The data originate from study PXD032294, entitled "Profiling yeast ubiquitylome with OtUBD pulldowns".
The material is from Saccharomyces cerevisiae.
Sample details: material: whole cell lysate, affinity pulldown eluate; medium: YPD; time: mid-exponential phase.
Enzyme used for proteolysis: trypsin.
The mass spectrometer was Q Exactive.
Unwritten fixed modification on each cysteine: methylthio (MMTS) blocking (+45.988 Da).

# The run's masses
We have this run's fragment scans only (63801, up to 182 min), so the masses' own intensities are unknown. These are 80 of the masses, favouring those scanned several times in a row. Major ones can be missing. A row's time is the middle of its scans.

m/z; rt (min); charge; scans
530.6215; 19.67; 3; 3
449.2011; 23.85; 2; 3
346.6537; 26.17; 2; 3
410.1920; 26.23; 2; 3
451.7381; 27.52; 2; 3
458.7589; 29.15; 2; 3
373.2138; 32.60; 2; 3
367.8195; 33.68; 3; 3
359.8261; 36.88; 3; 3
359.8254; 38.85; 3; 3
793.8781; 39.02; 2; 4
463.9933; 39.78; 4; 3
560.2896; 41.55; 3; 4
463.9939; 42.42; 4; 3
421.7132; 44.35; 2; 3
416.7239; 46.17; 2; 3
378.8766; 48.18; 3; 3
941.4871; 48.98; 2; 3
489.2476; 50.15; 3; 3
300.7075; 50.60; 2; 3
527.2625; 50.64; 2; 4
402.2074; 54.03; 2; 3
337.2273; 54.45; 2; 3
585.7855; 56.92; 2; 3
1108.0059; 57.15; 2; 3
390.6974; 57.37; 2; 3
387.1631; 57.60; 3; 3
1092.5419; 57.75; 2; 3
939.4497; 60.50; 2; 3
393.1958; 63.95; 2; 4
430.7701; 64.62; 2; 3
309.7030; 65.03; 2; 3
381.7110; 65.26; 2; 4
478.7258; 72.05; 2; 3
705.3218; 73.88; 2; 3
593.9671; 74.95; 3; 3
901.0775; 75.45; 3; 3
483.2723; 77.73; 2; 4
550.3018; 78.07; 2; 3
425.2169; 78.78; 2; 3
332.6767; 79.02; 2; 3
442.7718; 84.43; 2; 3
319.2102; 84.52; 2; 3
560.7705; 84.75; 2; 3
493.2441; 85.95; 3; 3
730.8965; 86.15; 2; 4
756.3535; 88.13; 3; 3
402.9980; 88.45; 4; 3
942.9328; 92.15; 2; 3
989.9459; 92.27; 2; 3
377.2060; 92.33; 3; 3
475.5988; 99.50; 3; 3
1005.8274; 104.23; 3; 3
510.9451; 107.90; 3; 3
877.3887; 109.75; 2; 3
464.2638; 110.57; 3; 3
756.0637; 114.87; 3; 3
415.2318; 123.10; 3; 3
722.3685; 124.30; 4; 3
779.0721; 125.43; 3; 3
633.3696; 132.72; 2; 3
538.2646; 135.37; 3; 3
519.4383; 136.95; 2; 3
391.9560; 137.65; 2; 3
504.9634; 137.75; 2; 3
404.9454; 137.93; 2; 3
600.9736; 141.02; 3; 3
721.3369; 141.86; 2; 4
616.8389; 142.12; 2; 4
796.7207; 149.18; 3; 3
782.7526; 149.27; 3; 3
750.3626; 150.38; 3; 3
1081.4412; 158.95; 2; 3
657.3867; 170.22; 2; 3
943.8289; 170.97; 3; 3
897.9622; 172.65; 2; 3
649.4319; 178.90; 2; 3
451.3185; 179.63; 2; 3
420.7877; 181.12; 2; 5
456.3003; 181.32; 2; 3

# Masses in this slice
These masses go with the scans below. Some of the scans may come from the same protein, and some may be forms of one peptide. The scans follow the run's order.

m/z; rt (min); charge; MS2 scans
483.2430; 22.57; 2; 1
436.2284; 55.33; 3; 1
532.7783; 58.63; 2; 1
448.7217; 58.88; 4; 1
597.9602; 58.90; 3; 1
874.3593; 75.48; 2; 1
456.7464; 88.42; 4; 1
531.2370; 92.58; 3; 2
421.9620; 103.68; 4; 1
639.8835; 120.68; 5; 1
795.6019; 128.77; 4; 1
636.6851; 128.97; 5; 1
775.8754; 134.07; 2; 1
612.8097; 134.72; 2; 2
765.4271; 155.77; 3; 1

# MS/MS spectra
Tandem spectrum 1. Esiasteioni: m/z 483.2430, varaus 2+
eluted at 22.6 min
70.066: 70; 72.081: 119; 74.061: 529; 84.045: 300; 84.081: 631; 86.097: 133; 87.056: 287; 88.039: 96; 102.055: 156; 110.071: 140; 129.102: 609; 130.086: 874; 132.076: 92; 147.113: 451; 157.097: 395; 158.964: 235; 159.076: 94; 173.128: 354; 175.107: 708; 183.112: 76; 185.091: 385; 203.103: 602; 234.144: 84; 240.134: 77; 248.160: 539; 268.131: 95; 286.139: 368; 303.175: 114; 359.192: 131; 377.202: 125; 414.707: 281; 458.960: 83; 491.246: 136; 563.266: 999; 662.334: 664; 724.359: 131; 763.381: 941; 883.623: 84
Explained peaks: 147.113 [y1], 248.160 [y2], 377.202 [y3], 563.266 [y5], 662.334 [y6], 763.381 [y7], 203.103 [b2], 129.102 [y1-H2O], 130.086 [y1-NH3], 359.192 [y3-H2O], 185.091 [b2-H2O], 286.139 [b3-H2O], 74.061 [a1], 175.107 [a2], 157.097 [int(VG)], 72.081 [immonium V], 84.045 [immonium E-H2O], 84.081 [immonium K-NH3], 102.055 [immonium E]
Assignment: TTTVGEETK - very strong, 99%
Protein: Copper-transporting ATPase (CCC2, P38995)

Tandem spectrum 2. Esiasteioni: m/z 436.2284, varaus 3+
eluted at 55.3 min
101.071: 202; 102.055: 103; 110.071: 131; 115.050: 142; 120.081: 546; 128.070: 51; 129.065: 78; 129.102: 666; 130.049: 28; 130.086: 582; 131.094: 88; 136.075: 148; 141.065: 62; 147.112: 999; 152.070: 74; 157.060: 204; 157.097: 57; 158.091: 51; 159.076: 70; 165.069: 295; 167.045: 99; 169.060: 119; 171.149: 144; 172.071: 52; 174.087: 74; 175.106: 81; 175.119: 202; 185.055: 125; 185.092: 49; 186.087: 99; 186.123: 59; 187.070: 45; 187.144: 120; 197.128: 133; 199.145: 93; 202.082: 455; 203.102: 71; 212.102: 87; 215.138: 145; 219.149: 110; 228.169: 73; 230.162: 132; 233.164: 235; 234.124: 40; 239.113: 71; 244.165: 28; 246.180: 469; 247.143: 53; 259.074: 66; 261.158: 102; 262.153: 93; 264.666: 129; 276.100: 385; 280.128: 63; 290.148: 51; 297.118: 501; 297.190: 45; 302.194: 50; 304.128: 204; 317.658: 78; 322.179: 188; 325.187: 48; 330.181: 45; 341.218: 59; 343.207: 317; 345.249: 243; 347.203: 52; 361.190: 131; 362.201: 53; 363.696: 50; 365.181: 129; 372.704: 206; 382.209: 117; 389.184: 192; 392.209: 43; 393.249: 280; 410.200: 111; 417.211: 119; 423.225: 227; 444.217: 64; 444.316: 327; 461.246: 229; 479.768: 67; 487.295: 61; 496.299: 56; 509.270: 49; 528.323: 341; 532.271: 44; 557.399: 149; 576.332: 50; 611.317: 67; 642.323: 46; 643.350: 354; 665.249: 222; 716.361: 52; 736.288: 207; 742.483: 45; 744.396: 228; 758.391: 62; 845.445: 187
Explained peaks: 175.119 [y1], 343.207 [y3], 528.323 [y5], 264.666 [y5^2], 643.350 [y6], 322.179 [y6^2], 744.396 [y7], 372.704 [y7^2], 845.445 [y8], 423.225 [y8^2], 479.768 [y9^2], 202.082 [b2], 158.091 [y1-NH3], 363.696 [y7-H2O^2], 185.055 [b2-NH3], 174.087 [a2], 297.190 [int(KPA)], 120.081 [immonium F]
Assignment: SNFLTTN(+0.98)GKPAR - very strong, 99%
Protein: Alpha-1,2-mannosyltransferase MNN2 (MNN2, P38069)

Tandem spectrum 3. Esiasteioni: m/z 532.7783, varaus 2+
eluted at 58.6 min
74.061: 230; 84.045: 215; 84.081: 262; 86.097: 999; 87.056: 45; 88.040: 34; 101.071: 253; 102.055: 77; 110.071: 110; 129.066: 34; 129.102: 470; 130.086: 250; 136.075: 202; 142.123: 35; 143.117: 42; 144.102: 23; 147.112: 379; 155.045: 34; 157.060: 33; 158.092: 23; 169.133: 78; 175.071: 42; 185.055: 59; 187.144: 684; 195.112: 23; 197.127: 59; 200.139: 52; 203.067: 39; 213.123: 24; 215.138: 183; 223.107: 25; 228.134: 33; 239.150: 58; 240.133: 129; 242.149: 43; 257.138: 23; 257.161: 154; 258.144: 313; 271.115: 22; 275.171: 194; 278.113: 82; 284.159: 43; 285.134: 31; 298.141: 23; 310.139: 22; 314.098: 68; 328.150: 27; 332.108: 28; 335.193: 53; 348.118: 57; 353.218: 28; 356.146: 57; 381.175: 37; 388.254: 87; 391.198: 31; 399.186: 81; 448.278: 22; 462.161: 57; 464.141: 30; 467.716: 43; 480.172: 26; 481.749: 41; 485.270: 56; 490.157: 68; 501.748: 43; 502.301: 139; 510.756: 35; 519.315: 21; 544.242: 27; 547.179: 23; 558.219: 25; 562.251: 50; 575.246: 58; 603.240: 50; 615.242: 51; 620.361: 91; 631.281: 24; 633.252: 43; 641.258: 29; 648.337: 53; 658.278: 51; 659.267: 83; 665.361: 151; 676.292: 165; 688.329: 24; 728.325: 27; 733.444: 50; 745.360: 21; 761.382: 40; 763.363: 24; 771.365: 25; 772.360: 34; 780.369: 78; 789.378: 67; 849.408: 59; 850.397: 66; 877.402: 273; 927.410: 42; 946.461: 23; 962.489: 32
Explained peaks: 147.112 [y1], 335.193 [y3], 448.278 [y4], 519.315 [y5], 620.361 [y6], 733.444 [y7], 203.067 [b2], 332.108 [b3], 129.102 [y1-H2O], 130.086 [y1-NH3], 185.055 [b2-H2O], 314.098 [b3-H2O], 88.040 [a1], 175.071 [a2], 74.061 [immonium T], 84.045 [immonium E-H2O], 84.081 [immonium K-NH3], 86.097 [immonium L/I], 102.055 [immonium E]
Assignment: DSEITAISTK - very strong, 99%
Protein: Copper-transporting ATPase (CCC2, P38995)

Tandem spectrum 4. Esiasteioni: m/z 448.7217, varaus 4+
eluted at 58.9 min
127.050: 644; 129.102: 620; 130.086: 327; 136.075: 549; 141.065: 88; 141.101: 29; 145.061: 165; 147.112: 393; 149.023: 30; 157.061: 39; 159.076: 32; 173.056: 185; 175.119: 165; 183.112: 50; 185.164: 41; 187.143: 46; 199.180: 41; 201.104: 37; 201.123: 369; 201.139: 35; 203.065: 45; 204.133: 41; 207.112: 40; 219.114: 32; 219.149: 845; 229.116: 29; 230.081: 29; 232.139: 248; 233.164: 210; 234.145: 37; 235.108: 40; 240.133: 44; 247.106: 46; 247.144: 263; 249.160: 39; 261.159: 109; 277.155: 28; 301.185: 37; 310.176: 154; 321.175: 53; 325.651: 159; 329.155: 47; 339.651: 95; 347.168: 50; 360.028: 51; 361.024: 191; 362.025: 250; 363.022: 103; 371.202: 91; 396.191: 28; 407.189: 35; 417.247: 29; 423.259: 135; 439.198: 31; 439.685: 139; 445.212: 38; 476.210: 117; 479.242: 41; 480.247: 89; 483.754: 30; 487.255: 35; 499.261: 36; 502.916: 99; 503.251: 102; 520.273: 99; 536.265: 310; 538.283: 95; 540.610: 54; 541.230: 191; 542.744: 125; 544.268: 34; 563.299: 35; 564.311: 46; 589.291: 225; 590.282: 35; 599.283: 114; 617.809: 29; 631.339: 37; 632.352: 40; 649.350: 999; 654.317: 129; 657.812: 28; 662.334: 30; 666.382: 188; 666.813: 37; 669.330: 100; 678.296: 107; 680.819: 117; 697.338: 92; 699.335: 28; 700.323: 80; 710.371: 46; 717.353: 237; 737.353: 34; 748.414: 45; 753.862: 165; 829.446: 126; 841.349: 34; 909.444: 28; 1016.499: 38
Explained peaks: 147.112 [y1], 310.176 [y2], 423.259 [y3], 538.283 [y4], 666.382 [y5], 829.446 [y6], 277.155 [y6^3], 483.754 [y7^2], 753.862 [y12^2], 502.916 [y12^3], 540.610 [y13^3], 173.056 [b2], 129.102 [y1-H2O], 130.086 [y1-NH3], 520.273 [y4-H2O], 649.350 [y5-NH3], 347.168 [b7-H2O^2], 145.061 [a2], 329.155 [int(GDR)], 407.189 [int(YKD)], 136.075 [immonium Y], 503.251 [y12^3 isotope]
Assignment: GDIGDRPDHYKDLYK - very strong, 99%
Protein: Alpha-1,2-mannosyltransferase MNN2 (MNN2, P38069)

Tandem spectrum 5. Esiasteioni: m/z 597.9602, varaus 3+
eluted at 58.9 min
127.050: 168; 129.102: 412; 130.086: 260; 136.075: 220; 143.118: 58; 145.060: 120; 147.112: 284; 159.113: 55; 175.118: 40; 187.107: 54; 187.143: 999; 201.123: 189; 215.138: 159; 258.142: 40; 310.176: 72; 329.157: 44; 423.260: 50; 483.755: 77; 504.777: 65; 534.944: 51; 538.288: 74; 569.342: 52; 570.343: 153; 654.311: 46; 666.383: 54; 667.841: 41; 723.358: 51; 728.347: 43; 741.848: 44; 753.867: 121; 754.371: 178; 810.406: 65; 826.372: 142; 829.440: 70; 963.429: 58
Same neutral mass as scan 4, at another charge and at about the same time. The peaks in common include scan 4's y1, y2, y3, y4, y5, y6, y7^2 and y12^2.
Explained peaks: 147.112 [y1], 310.176 [y2], 423.260 [y3], 538.288 [y4], 666.383 [y5], 829.440 [y6], 483.755 [y7^2], 667.841 [y10^2], 753.867 [y12^2], 810.406 [y13^2], 826.372 [b8], 963.429 [b9], 741.848 [b13^2], 129.102 [y1-H2O], 130.086 [y1-NH3], 145.060 [a2], 258.142 [a3], 329.157 [int(GDR)], 136.075 [immonium Y], 754.371 [y12^2 isotope]
Assignment: GDIGDRPDHYKDLYK - very strong, 99%
Protein: Alpha-1,2-mannosyltransferase MNN2 (MNN2, P38069)

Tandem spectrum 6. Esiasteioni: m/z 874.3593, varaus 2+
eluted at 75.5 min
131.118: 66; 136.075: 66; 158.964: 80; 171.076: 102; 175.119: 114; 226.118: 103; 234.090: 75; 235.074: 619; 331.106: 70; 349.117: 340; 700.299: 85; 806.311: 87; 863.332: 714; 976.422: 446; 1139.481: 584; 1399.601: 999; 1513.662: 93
Explained peaks: 175.119 [y1], 806.311 [y6], 863.332 [y7], 976.422 [y8], 1139.481 [y9], 1399.601 [y11], 700.299 [y11^2], 1513.662 [y12], 235.074 [b2], 349.117 [b3], 171.076 [b2-CH4SO], 331.106 [b3-H2O], 136.075 [immonium Y]
Assignment: M(+15.99)SNPYYLGEEDEER - very strong, 99%
Protein: AP-3 complex subunit delta (APL5, Q08951)

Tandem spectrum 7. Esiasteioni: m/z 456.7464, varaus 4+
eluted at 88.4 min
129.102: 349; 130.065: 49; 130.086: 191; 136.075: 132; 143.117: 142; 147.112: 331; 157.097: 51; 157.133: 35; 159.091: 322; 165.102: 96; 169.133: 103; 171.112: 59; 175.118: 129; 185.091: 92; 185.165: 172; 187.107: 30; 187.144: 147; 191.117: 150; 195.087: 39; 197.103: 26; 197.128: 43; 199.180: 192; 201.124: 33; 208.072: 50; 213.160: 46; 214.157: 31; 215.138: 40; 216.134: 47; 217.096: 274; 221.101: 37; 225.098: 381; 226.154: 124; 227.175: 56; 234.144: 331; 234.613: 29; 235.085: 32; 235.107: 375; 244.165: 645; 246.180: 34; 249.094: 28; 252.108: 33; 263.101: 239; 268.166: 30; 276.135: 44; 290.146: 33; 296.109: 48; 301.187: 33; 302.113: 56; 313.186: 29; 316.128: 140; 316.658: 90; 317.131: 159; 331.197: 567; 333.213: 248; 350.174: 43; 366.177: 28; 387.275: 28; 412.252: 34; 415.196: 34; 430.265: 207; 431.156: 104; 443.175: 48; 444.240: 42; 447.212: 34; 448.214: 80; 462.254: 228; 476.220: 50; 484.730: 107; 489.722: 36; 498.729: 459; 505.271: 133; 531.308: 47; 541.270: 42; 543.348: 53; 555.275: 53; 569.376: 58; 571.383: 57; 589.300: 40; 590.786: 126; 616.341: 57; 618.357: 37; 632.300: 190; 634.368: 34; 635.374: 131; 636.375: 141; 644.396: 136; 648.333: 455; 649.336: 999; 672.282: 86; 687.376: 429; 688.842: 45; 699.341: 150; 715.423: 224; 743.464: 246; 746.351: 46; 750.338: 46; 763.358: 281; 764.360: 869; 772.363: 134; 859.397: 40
Explained peaks: 147.112 [y1], 244.165 [y2], 331.197 [y3], 430.265 [y4], 543.348 [y5], 644.396 [y6], 225.098 [b2], 234.613 [b4^2], 859.397 [b7], 498.729 [b8^2], 555.275 [b9^2], 590.786 [b10^2], 129.102 [y1-H2O], 130.086 [y1-NH3], 226.154 [y2-H2O], 313.186 [y3-H2O], 157.097 [y3-H2O^2], 412.252 [y4-H2O], 489.722 [b8-H2O^2], 197.103 [a2], 366.177 [int(VEH)], 136.075 [immonium Y]
Assignment: SHKDYVEHIATLVSPK - very strong, 99%
Protein: Alpha-1,2-mannosyltransferase MNN2 (MNN2, P38069)
Probable second peptide in the scan: FDWEVSK, charge 2, m/z 455.72; its peaks: 234.144 [y2], 263.101 [b2], 333.213 [y3], 462.254 [y4], 648.333 [y5], 763.358 [y6]

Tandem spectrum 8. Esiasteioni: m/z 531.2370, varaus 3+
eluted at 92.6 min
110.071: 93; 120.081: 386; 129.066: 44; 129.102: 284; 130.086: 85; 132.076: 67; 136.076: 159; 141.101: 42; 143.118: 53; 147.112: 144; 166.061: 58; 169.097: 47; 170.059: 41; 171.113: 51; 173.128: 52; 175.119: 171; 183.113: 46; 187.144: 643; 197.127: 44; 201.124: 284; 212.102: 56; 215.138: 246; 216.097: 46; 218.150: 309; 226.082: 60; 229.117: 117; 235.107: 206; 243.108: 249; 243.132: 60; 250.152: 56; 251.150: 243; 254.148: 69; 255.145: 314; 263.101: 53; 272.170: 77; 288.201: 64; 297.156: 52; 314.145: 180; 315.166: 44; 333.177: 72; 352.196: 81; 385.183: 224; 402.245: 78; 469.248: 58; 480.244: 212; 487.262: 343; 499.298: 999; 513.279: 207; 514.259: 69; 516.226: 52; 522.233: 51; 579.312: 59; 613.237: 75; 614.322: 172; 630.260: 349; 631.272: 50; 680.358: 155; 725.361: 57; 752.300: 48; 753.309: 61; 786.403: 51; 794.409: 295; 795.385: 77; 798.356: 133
Explained peaks: 175.119 [y1], 288.201 [y2], 402.245 [y3], 499.298 [y4], 250.152 [y4^2], 614.322 [y5], 251.150 [b2], 352.196 [b3], 725.361 [y6-NH3], 110.071 [immonium H], 120.081 [immonium F]
Assignment: LHTFCDSQDPNLR - very strong, 99%
Protein: AP-3 complex subunit delta (APL5, Q08951)

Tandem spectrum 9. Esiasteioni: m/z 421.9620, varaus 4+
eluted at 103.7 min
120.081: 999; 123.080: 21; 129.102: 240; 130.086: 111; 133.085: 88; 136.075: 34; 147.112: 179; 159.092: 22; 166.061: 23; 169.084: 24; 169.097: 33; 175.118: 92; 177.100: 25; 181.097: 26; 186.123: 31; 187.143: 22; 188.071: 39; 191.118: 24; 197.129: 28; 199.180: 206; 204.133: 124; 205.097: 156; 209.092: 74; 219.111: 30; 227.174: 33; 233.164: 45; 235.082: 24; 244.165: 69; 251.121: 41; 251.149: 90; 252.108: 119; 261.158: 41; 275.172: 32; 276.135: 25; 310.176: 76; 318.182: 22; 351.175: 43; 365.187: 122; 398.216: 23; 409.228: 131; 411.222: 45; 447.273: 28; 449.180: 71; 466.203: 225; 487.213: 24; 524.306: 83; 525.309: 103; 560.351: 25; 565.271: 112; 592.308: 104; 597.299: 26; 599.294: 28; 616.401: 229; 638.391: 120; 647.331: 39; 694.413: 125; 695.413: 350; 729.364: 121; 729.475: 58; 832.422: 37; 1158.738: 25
Explained peaks: 147.112 [y1], 244.165 [y2], 592.308 [y5], 729.364 [y6], 365.187 [y6^2], 252.108 [b2], 351.175 [b3], 466.203 [b4], 565.271 [b5], 129.102 [y1-H2O], 130.086 [y1-NH3], 235.082 [b2-NH3], 449.180 [b4-NH3], 233.164 [int(FI-CO)], 251.149 [int(IH)], 261.158 [int(FI)], 398.216 [int(FIH)], 120.081 [immonium F]
Assignment: NHVDVMFIHSNFPK - very strong, 99%
Protein: Alpha-1,2-mannosyltransferase MNN2 (MNN2, P38069)

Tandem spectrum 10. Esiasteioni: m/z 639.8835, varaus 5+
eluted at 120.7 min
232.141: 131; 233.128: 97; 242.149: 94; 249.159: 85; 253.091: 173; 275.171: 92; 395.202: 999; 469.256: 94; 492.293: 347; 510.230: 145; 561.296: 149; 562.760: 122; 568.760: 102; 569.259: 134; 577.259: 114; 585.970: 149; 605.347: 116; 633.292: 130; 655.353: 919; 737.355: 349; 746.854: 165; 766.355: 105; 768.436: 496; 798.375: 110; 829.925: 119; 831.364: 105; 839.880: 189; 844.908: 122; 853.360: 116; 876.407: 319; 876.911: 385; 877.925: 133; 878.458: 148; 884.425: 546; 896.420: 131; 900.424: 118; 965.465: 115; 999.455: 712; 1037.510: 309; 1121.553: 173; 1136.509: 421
Explained peaks: 232.141 [y2], 395.202 [y3], 510.230 [y4], 737.355 [y6], 884.425 [y7], 999.455 [y8], 1136.509 [y9], 568.760 [y9^2], 798.375 [y13^2], 876.407 [y15^2], 853.360 [b23^3], 242.149 [int(LQ)], 253.091 [int(HD)], 569.259 [y9^2 isotope], 876.911 [y15^2 isotope]
Assignment: TGVEGYHDEDGFHGVAM(+15.99)LQHDFVQDYGR - strong, 90%
Protein: Alpha-1,2-mannosyltransferase MNN2 (MNN2, P38069)

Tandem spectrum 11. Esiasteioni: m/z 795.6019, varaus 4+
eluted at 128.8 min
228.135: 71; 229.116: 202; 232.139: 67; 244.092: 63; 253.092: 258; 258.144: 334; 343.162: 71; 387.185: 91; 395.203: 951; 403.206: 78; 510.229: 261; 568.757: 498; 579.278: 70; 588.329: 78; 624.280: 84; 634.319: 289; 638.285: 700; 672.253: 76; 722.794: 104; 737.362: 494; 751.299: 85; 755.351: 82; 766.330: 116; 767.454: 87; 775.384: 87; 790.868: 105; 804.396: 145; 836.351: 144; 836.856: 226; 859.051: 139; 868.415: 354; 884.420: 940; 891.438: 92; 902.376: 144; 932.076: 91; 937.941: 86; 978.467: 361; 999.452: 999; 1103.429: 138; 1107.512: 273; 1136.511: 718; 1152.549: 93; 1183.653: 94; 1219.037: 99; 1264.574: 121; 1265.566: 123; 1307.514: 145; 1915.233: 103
Compared with scan 10, this peptide measures about 16.00 Da lighter. The peaks in common include scan 10's y2, y3, y4, y6, y7, y8, y9 and y9^2. Shifted by that mass, divided by the ion's charge: scan 10's y15^2 to 868.415.
Explained peaks: 232.139 [y2], 395.203 [y3], 510.229 [y4], 638.285 [y5], 737.362 [y6], 884.420 [y7], 999.452 [y8], 1136.511 [y9], 568.757 [y9^2], 1264.574 [y10], 868.415 [y15^2], 579.278 [y15^3], 258.144 [b3], 387.185 [b4], 1103.429 [b10], 1307.514 [b12], 722.794 [b13^2], 751.299 [b14^2], 836.351 [b16^2], 624.280 [y10-NH3^2], 228.135 [int(VQ)], 229.116 [int(VE)], 244.092 [int(QD)], 253.092 [int(HD)], 343.162 [int(VQD)], 836.856 [b16^2 isotope]
Assignment: TGVEGYHDEDGFHGVAMLQHDFVQDYGR - very strong, 99%
Protein: Alpha-1,2-mannosyltransferase MNN2 (MNN2, P38069)

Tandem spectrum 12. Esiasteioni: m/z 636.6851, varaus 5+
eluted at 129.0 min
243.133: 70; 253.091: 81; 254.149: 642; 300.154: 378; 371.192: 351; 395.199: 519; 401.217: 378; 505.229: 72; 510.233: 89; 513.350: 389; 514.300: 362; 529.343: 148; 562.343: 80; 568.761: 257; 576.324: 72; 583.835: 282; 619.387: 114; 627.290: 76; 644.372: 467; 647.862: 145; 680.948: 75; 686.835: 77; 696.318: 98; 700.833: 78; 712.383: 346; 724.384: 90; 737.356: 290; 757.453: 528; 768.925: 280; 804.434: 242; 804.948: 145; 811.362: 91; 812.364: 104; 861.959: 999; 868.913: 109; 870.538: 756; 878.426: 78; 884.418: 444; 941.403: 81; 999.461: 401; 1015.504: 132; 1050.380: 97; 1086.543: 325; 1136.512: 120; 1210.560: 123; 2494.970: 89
The same neutral mass as scan 11, at another charge and at about the same time. Shared peaks include that scan's y3, y4, y6, y7, y8, y9 and y9^2.
Explained peaks: 395.199 [y3], 510.233 [y4], 737.356 [y6], 884.418 [y7], 999.461 [y8], 1136.512 [y9], 568.761 [y9^2]
Assignment: TGVEGYHDEDGFHGVAMLQHDFVQDYGR - weak, 60%
Protein: Alpha-1,2-mannosyltransferase MNN2 (MNN2, P38069), if the peptide is right

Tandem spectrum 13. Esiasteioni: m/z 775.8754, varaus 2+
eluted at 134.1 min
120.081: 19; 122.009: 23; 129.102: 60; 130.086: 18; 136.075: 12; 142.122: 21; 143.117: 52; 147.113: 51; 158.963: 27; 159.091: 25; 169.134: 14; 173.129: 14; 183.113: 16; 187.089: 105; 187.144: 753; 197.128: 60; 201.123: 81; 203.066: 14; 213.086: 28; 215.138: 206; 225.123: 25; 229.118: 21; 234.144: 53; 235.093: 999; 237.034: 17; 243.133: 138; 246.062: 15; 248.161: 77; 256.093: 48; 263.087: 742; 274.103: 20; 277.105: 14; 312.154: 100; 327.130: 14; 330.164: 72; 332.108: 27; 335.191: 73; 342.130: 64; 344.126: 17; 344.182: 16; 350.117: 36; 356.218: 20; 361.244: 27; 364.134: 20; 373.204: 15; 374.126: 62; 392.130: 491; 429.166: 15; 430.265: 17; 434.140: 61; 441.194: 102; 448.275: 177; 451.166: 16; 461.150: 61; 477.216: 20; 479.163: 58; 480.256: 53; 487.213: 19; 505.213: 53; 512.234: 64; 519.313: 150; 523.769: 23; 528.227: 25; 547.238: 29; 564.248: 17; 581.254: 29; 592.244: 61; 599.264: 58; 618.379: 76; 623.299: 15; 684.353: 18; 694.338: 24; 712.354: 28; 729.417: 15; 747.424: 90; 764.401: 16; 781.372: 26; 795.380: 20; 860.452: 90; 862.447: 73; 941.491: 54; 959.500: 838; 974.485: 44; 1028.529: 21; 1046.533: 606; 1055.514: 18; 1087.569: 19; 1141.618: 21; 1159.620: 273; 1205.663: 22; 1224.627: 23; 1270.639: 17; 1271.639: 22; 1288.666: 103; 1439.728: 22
Explained peaks: 147.113 [y1], 248.161 [y2], 361.244 [y3], 448.275 [y4], 519.313 [y5], 618.379 [y6], 747.424 [y7], 862.447 [y8], 959.500 [y9], 480.256 [y9^2], 1046.533 [y10], 523.769 [y10^2], 1159.620 [y11], 1288.666 [y12], 263.087 [b2], 392.130 [b3], 505.213 [b4], 592.244 [b5], 129.102 [y1-H2O], 130.086 [y1-NH3], 430.265 [y4-H2O], 729.417 [y7-H2O], 941.491 [y9-H2O], 1028.529 [y10-H2O], 1141.618 [y11-H2O], 1270.639 [y12-H2O], 1271.639 [y12-NH3], 122.009 [a1], 235.093 [a2], 364.134 [a3], 477.216 [a4], 564.248 [a5], 173.129 [int(LS-CO)], 183.113 [int(LS-H2O)], 187.144 [int(LT-CO)], 197.128 [int(LT-H2O)], 201.123 [int(LS)], 213.086 [int(PD)], 215.138 [int(LT)], 225.123 [int(LE-H2O)], 229.118 [int(EV)], 243.133 [int(LE)], 312.154 [int(ELS-H2O)], 330.164 [int(ELS)], 342.130 [int(PDE)], 356.218 [int(LEL)], 373.204 [int(ASLT)], 441.194 [int(PDEV)], 512.234 [int(PDEVA)], 599.264 [int(PDEVAS)]
Assignment: CLELSPDEVASLTK - very strong, 99%
Protein: Alpha-1,2-mannosyltransferase MNN2 (MNN2, P38069)

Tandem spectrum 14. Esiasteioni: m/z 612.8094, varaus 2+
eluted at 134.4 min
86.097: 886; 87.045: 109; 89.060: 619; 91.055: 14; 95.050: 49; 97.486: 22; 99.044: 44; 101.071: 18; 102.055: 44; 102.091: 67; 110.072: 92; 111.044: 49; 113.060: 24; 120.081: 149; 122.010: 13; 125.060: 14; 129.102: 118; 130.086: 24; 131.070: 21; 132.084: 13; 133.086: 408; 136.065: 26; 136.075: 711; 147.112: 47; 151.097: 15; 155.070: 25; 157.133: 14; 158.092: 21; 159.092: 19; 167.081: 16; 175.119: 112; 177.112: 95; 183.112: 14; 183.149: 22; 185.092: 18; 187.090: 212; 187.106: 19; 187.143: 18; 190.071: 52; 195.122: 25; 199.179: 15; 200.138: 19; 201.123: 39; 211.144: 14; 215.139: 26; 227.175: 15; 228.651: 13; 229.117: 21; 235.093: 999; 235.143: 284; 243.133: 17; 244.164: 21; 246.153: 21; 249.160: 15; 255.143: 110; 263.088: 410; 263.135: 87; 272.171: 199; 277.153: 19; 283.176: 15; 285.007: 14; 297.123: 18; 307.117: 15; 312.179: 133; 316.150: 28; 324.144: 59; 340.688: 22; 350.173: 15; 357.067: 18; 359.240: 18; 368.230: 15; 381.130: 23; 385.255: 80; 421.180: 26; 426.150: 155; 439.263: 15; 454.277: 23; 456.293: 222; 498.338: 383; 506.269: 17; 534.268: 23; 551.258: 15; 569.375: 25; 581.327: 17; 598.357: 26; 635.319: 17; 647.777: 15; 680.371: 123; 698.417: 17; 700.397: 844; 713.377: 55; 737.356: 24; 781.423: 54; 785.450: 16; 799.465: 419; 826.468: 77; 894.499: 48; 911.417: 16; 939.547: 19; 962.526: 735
Explained peaks: 175.119 [y1], 272.171 [y2], 385.255 [y3], 498.338 [y4], 700.397 [y6], 799.465 [y7], 962.526 [y8], 263.088 [b2], 426.150 [b3], 158.092 [y1-NH3], 255.143 [y2-NH3], 368.230 [y3-NH3], 122.010 [a1], 235.093 [a2], 183.149 [int(LP-CO)], 187.106 [int(VS)], 199.179 [int(IL-CO)], 201.123 [int(DI-CO)], 211.144 [int(LP)], 227.175 [int(IL)], 229.117 [int(DI)], 249.160 [int(IY-CO)], 277.153 [int(IY)], 316.150 [int(SDI)], 350.173 [int(YVS)], 86.097 [immonium L/I], 136.075 [immonium Y]
Assignment: CIYVSDILPR - very strong, 99%
Protein: Alpha-1,2-mannosyltransferase MNN2 (MNN2, P38069)

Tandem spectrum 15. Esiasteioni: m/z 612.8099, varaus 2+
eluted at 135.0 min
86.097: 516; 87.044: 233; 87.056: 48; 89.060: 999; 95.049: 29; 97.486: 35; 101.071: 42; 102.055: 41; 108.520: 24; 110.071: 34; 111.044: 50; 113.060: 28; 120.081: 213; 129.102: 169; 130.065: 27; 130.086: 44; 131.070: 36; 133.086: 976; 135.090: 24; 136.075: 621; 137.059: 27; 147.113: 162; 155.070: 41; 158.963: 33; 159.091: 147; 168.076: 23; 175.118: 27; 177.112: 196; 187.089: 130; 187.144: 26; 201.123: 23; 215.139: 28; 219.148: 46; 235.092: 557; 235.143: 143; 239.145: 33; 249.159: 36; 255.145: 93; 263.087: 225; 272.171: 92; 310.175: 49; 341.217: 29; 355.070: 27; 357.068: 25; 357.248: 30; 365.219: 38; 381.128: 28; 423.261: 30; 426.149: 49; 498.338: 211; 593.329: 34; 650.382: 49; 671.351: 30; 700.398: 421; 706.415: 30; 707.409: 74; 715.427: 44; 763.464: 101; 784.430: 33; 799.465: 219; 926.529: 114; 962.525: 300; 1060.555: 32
The same precursor as scan 14. The peaks in common include scan 14's b2, b3, y1, y2, y4, y6, y7 and y8.
Explained peaks: 175.118 [y1], 272.171 [y2], 498.338 [y4], 700.398 [y6], 799.465 [y7], 962.525 [y8], 263.087 [b2], 426.149 [b3], 255.145 [y2-NH3], 235.092 [a2], 86.097 [immonium L/I], 136.075 [immonium Y]
Assignment: CIYVSDILPR - very strong, 99%
Protein: Alpha-1,2-mannosyltransferase MNN2 (MNN2, P38069)

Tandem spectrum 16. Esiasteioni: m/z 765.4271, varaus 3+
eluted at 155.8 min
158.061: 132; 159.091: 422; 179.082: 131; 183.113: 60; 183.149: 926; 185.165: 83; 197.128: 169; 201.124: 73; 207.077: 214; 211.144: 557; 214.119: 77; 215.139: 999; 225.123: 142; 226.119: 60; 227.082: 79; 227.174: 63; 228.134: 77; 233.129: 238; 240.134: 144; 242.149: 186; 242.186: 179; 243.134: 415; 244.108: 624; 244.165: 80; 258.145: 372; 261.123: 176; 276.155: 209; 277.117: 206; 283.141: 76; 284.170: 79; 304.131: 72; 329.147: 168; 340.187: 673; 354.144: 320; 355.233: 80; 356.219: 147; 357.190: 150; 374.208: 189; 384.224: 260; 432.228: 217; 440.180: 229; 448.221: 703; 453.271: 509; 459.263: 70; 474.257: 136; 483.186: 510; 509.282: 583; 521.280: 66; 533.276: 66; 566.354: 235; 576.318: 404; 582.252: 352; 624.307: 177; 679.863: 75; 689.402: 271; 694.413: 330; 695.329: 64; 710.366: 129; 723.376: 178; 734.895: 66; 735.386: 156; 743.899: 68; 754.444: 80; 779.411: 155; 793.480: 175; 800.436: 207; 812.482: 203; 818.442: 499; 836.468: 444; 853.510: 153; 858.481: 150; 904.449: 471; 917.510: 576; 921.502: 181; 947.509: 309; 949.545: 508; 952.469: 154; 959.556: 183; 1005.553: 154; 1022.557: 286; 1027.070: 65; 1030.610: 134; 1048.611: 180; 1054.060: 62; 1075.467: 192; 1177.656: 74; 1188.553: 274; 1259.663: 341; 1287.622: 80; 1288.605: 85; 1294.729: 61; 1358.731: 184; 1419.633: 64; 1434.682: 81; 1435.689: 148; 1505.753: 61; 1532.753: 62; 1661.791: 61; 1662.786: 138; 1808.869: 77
Explained peaks: 448.221 [y4], 576.318 [y5], 689.402 [y6], 818.442 [y7], 917.510 [y8], 459.263 [y8^2], 1030.610 [y9], 1259.663 [y11], 1358.731 [y12], 679.863 [y12^2], 743.899 [y13^2], 800.436 [y14^2], 921.502 [y16^2], 243.134 [b2], 340.187 [b3], 453.271 [b4], 277.117 [y2-NH3], 384.224 [y4-CH4SO], 754.444 [y7-CH4SO], 853.510 [y8-CH4SO], 1294.729 [y12-CH4SO], 734.895 [y13-H2O^2], 735.386 [y13-NH3^2], 225.123 [b2-H2O], 215.139 [a2], 329.147 [int(VND)], 355.233 [int(LLQ)], 356.219 [int(IEL)], 566.354 [int(PIELL)], 694.413 [int(PIELLQ)]
Assignment: EIPIELLQVNDIVEIKPGM(+15.99)K - very strong, 98%
Protein: Copper-transporting ATPase (CCC2, P38995)

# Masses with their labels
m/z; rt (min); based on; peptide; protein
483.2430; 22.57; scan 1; TTTVGEETK; CCC2
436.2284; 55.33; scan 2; SNFLTTN(+0.98)GKPAR; MNN2
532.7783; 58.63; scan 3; DSEITAISTK; CCC2
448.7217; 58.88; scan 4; GDIGDRPDHYKDLYK; MNN2
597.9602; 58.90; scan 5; GDIGDRPDHYKDLYK; MNN2
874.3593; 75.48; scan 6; M(+15.99)SNPYYLGEEDEER; APL5
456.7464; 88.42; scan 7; SHKDYVEHIATLVSPK; MNN2
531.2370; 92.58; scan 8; LHTFCDSQDPNLR; APL5
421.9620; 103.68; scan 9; NHVDVMFIHSNFPK; MNN2
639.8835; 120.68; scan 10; TGVEGYHDEDGFHGVAM(+15.99)LQHDFVQDYGR; MNN2
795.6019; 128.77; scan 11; TGVEGYHDEDGFHGVAMLQHDFVQDYGR; MNN2
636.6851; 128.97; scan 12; TGVEGYHDEDGFHGVAMLQHDFVQDYGR (uncertain); MNN2, if the peptide is right
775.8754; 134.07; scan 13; CLELSPDEVASLTK; MNN2
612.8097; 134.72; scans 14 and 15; CIYVSDILPR; MNN2
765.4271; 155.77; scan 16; EIPIELLQVNDIVEIKPGM(+15.99)K; CCC2

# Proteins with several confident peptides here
- Scans 1, 3 and 16: 3 peptides of Copper-transporting ATPase (CCC2, P38995). These scans cover residues 71-80, 425-444 and 493-501 of its 1004 residues.
- Scans 2, 4, 5, 7, 9, 10, 11, 13, 14 and 15: 7 peptides of Alpha-1,2-mannosyltransferase MNN2 (MNN2, P38069). These scans cover residues 113-127, 136-165, 227-236, 420-447, 493-506 and 515-526 of its 597 residues. Scan 12 may belong here too.
- Scans 6 and 8: 2 peptides of AP-3 complex subunit delta (APL5, Q08951). These scans cover residues 319-331 and 726-739 of its 932 residues.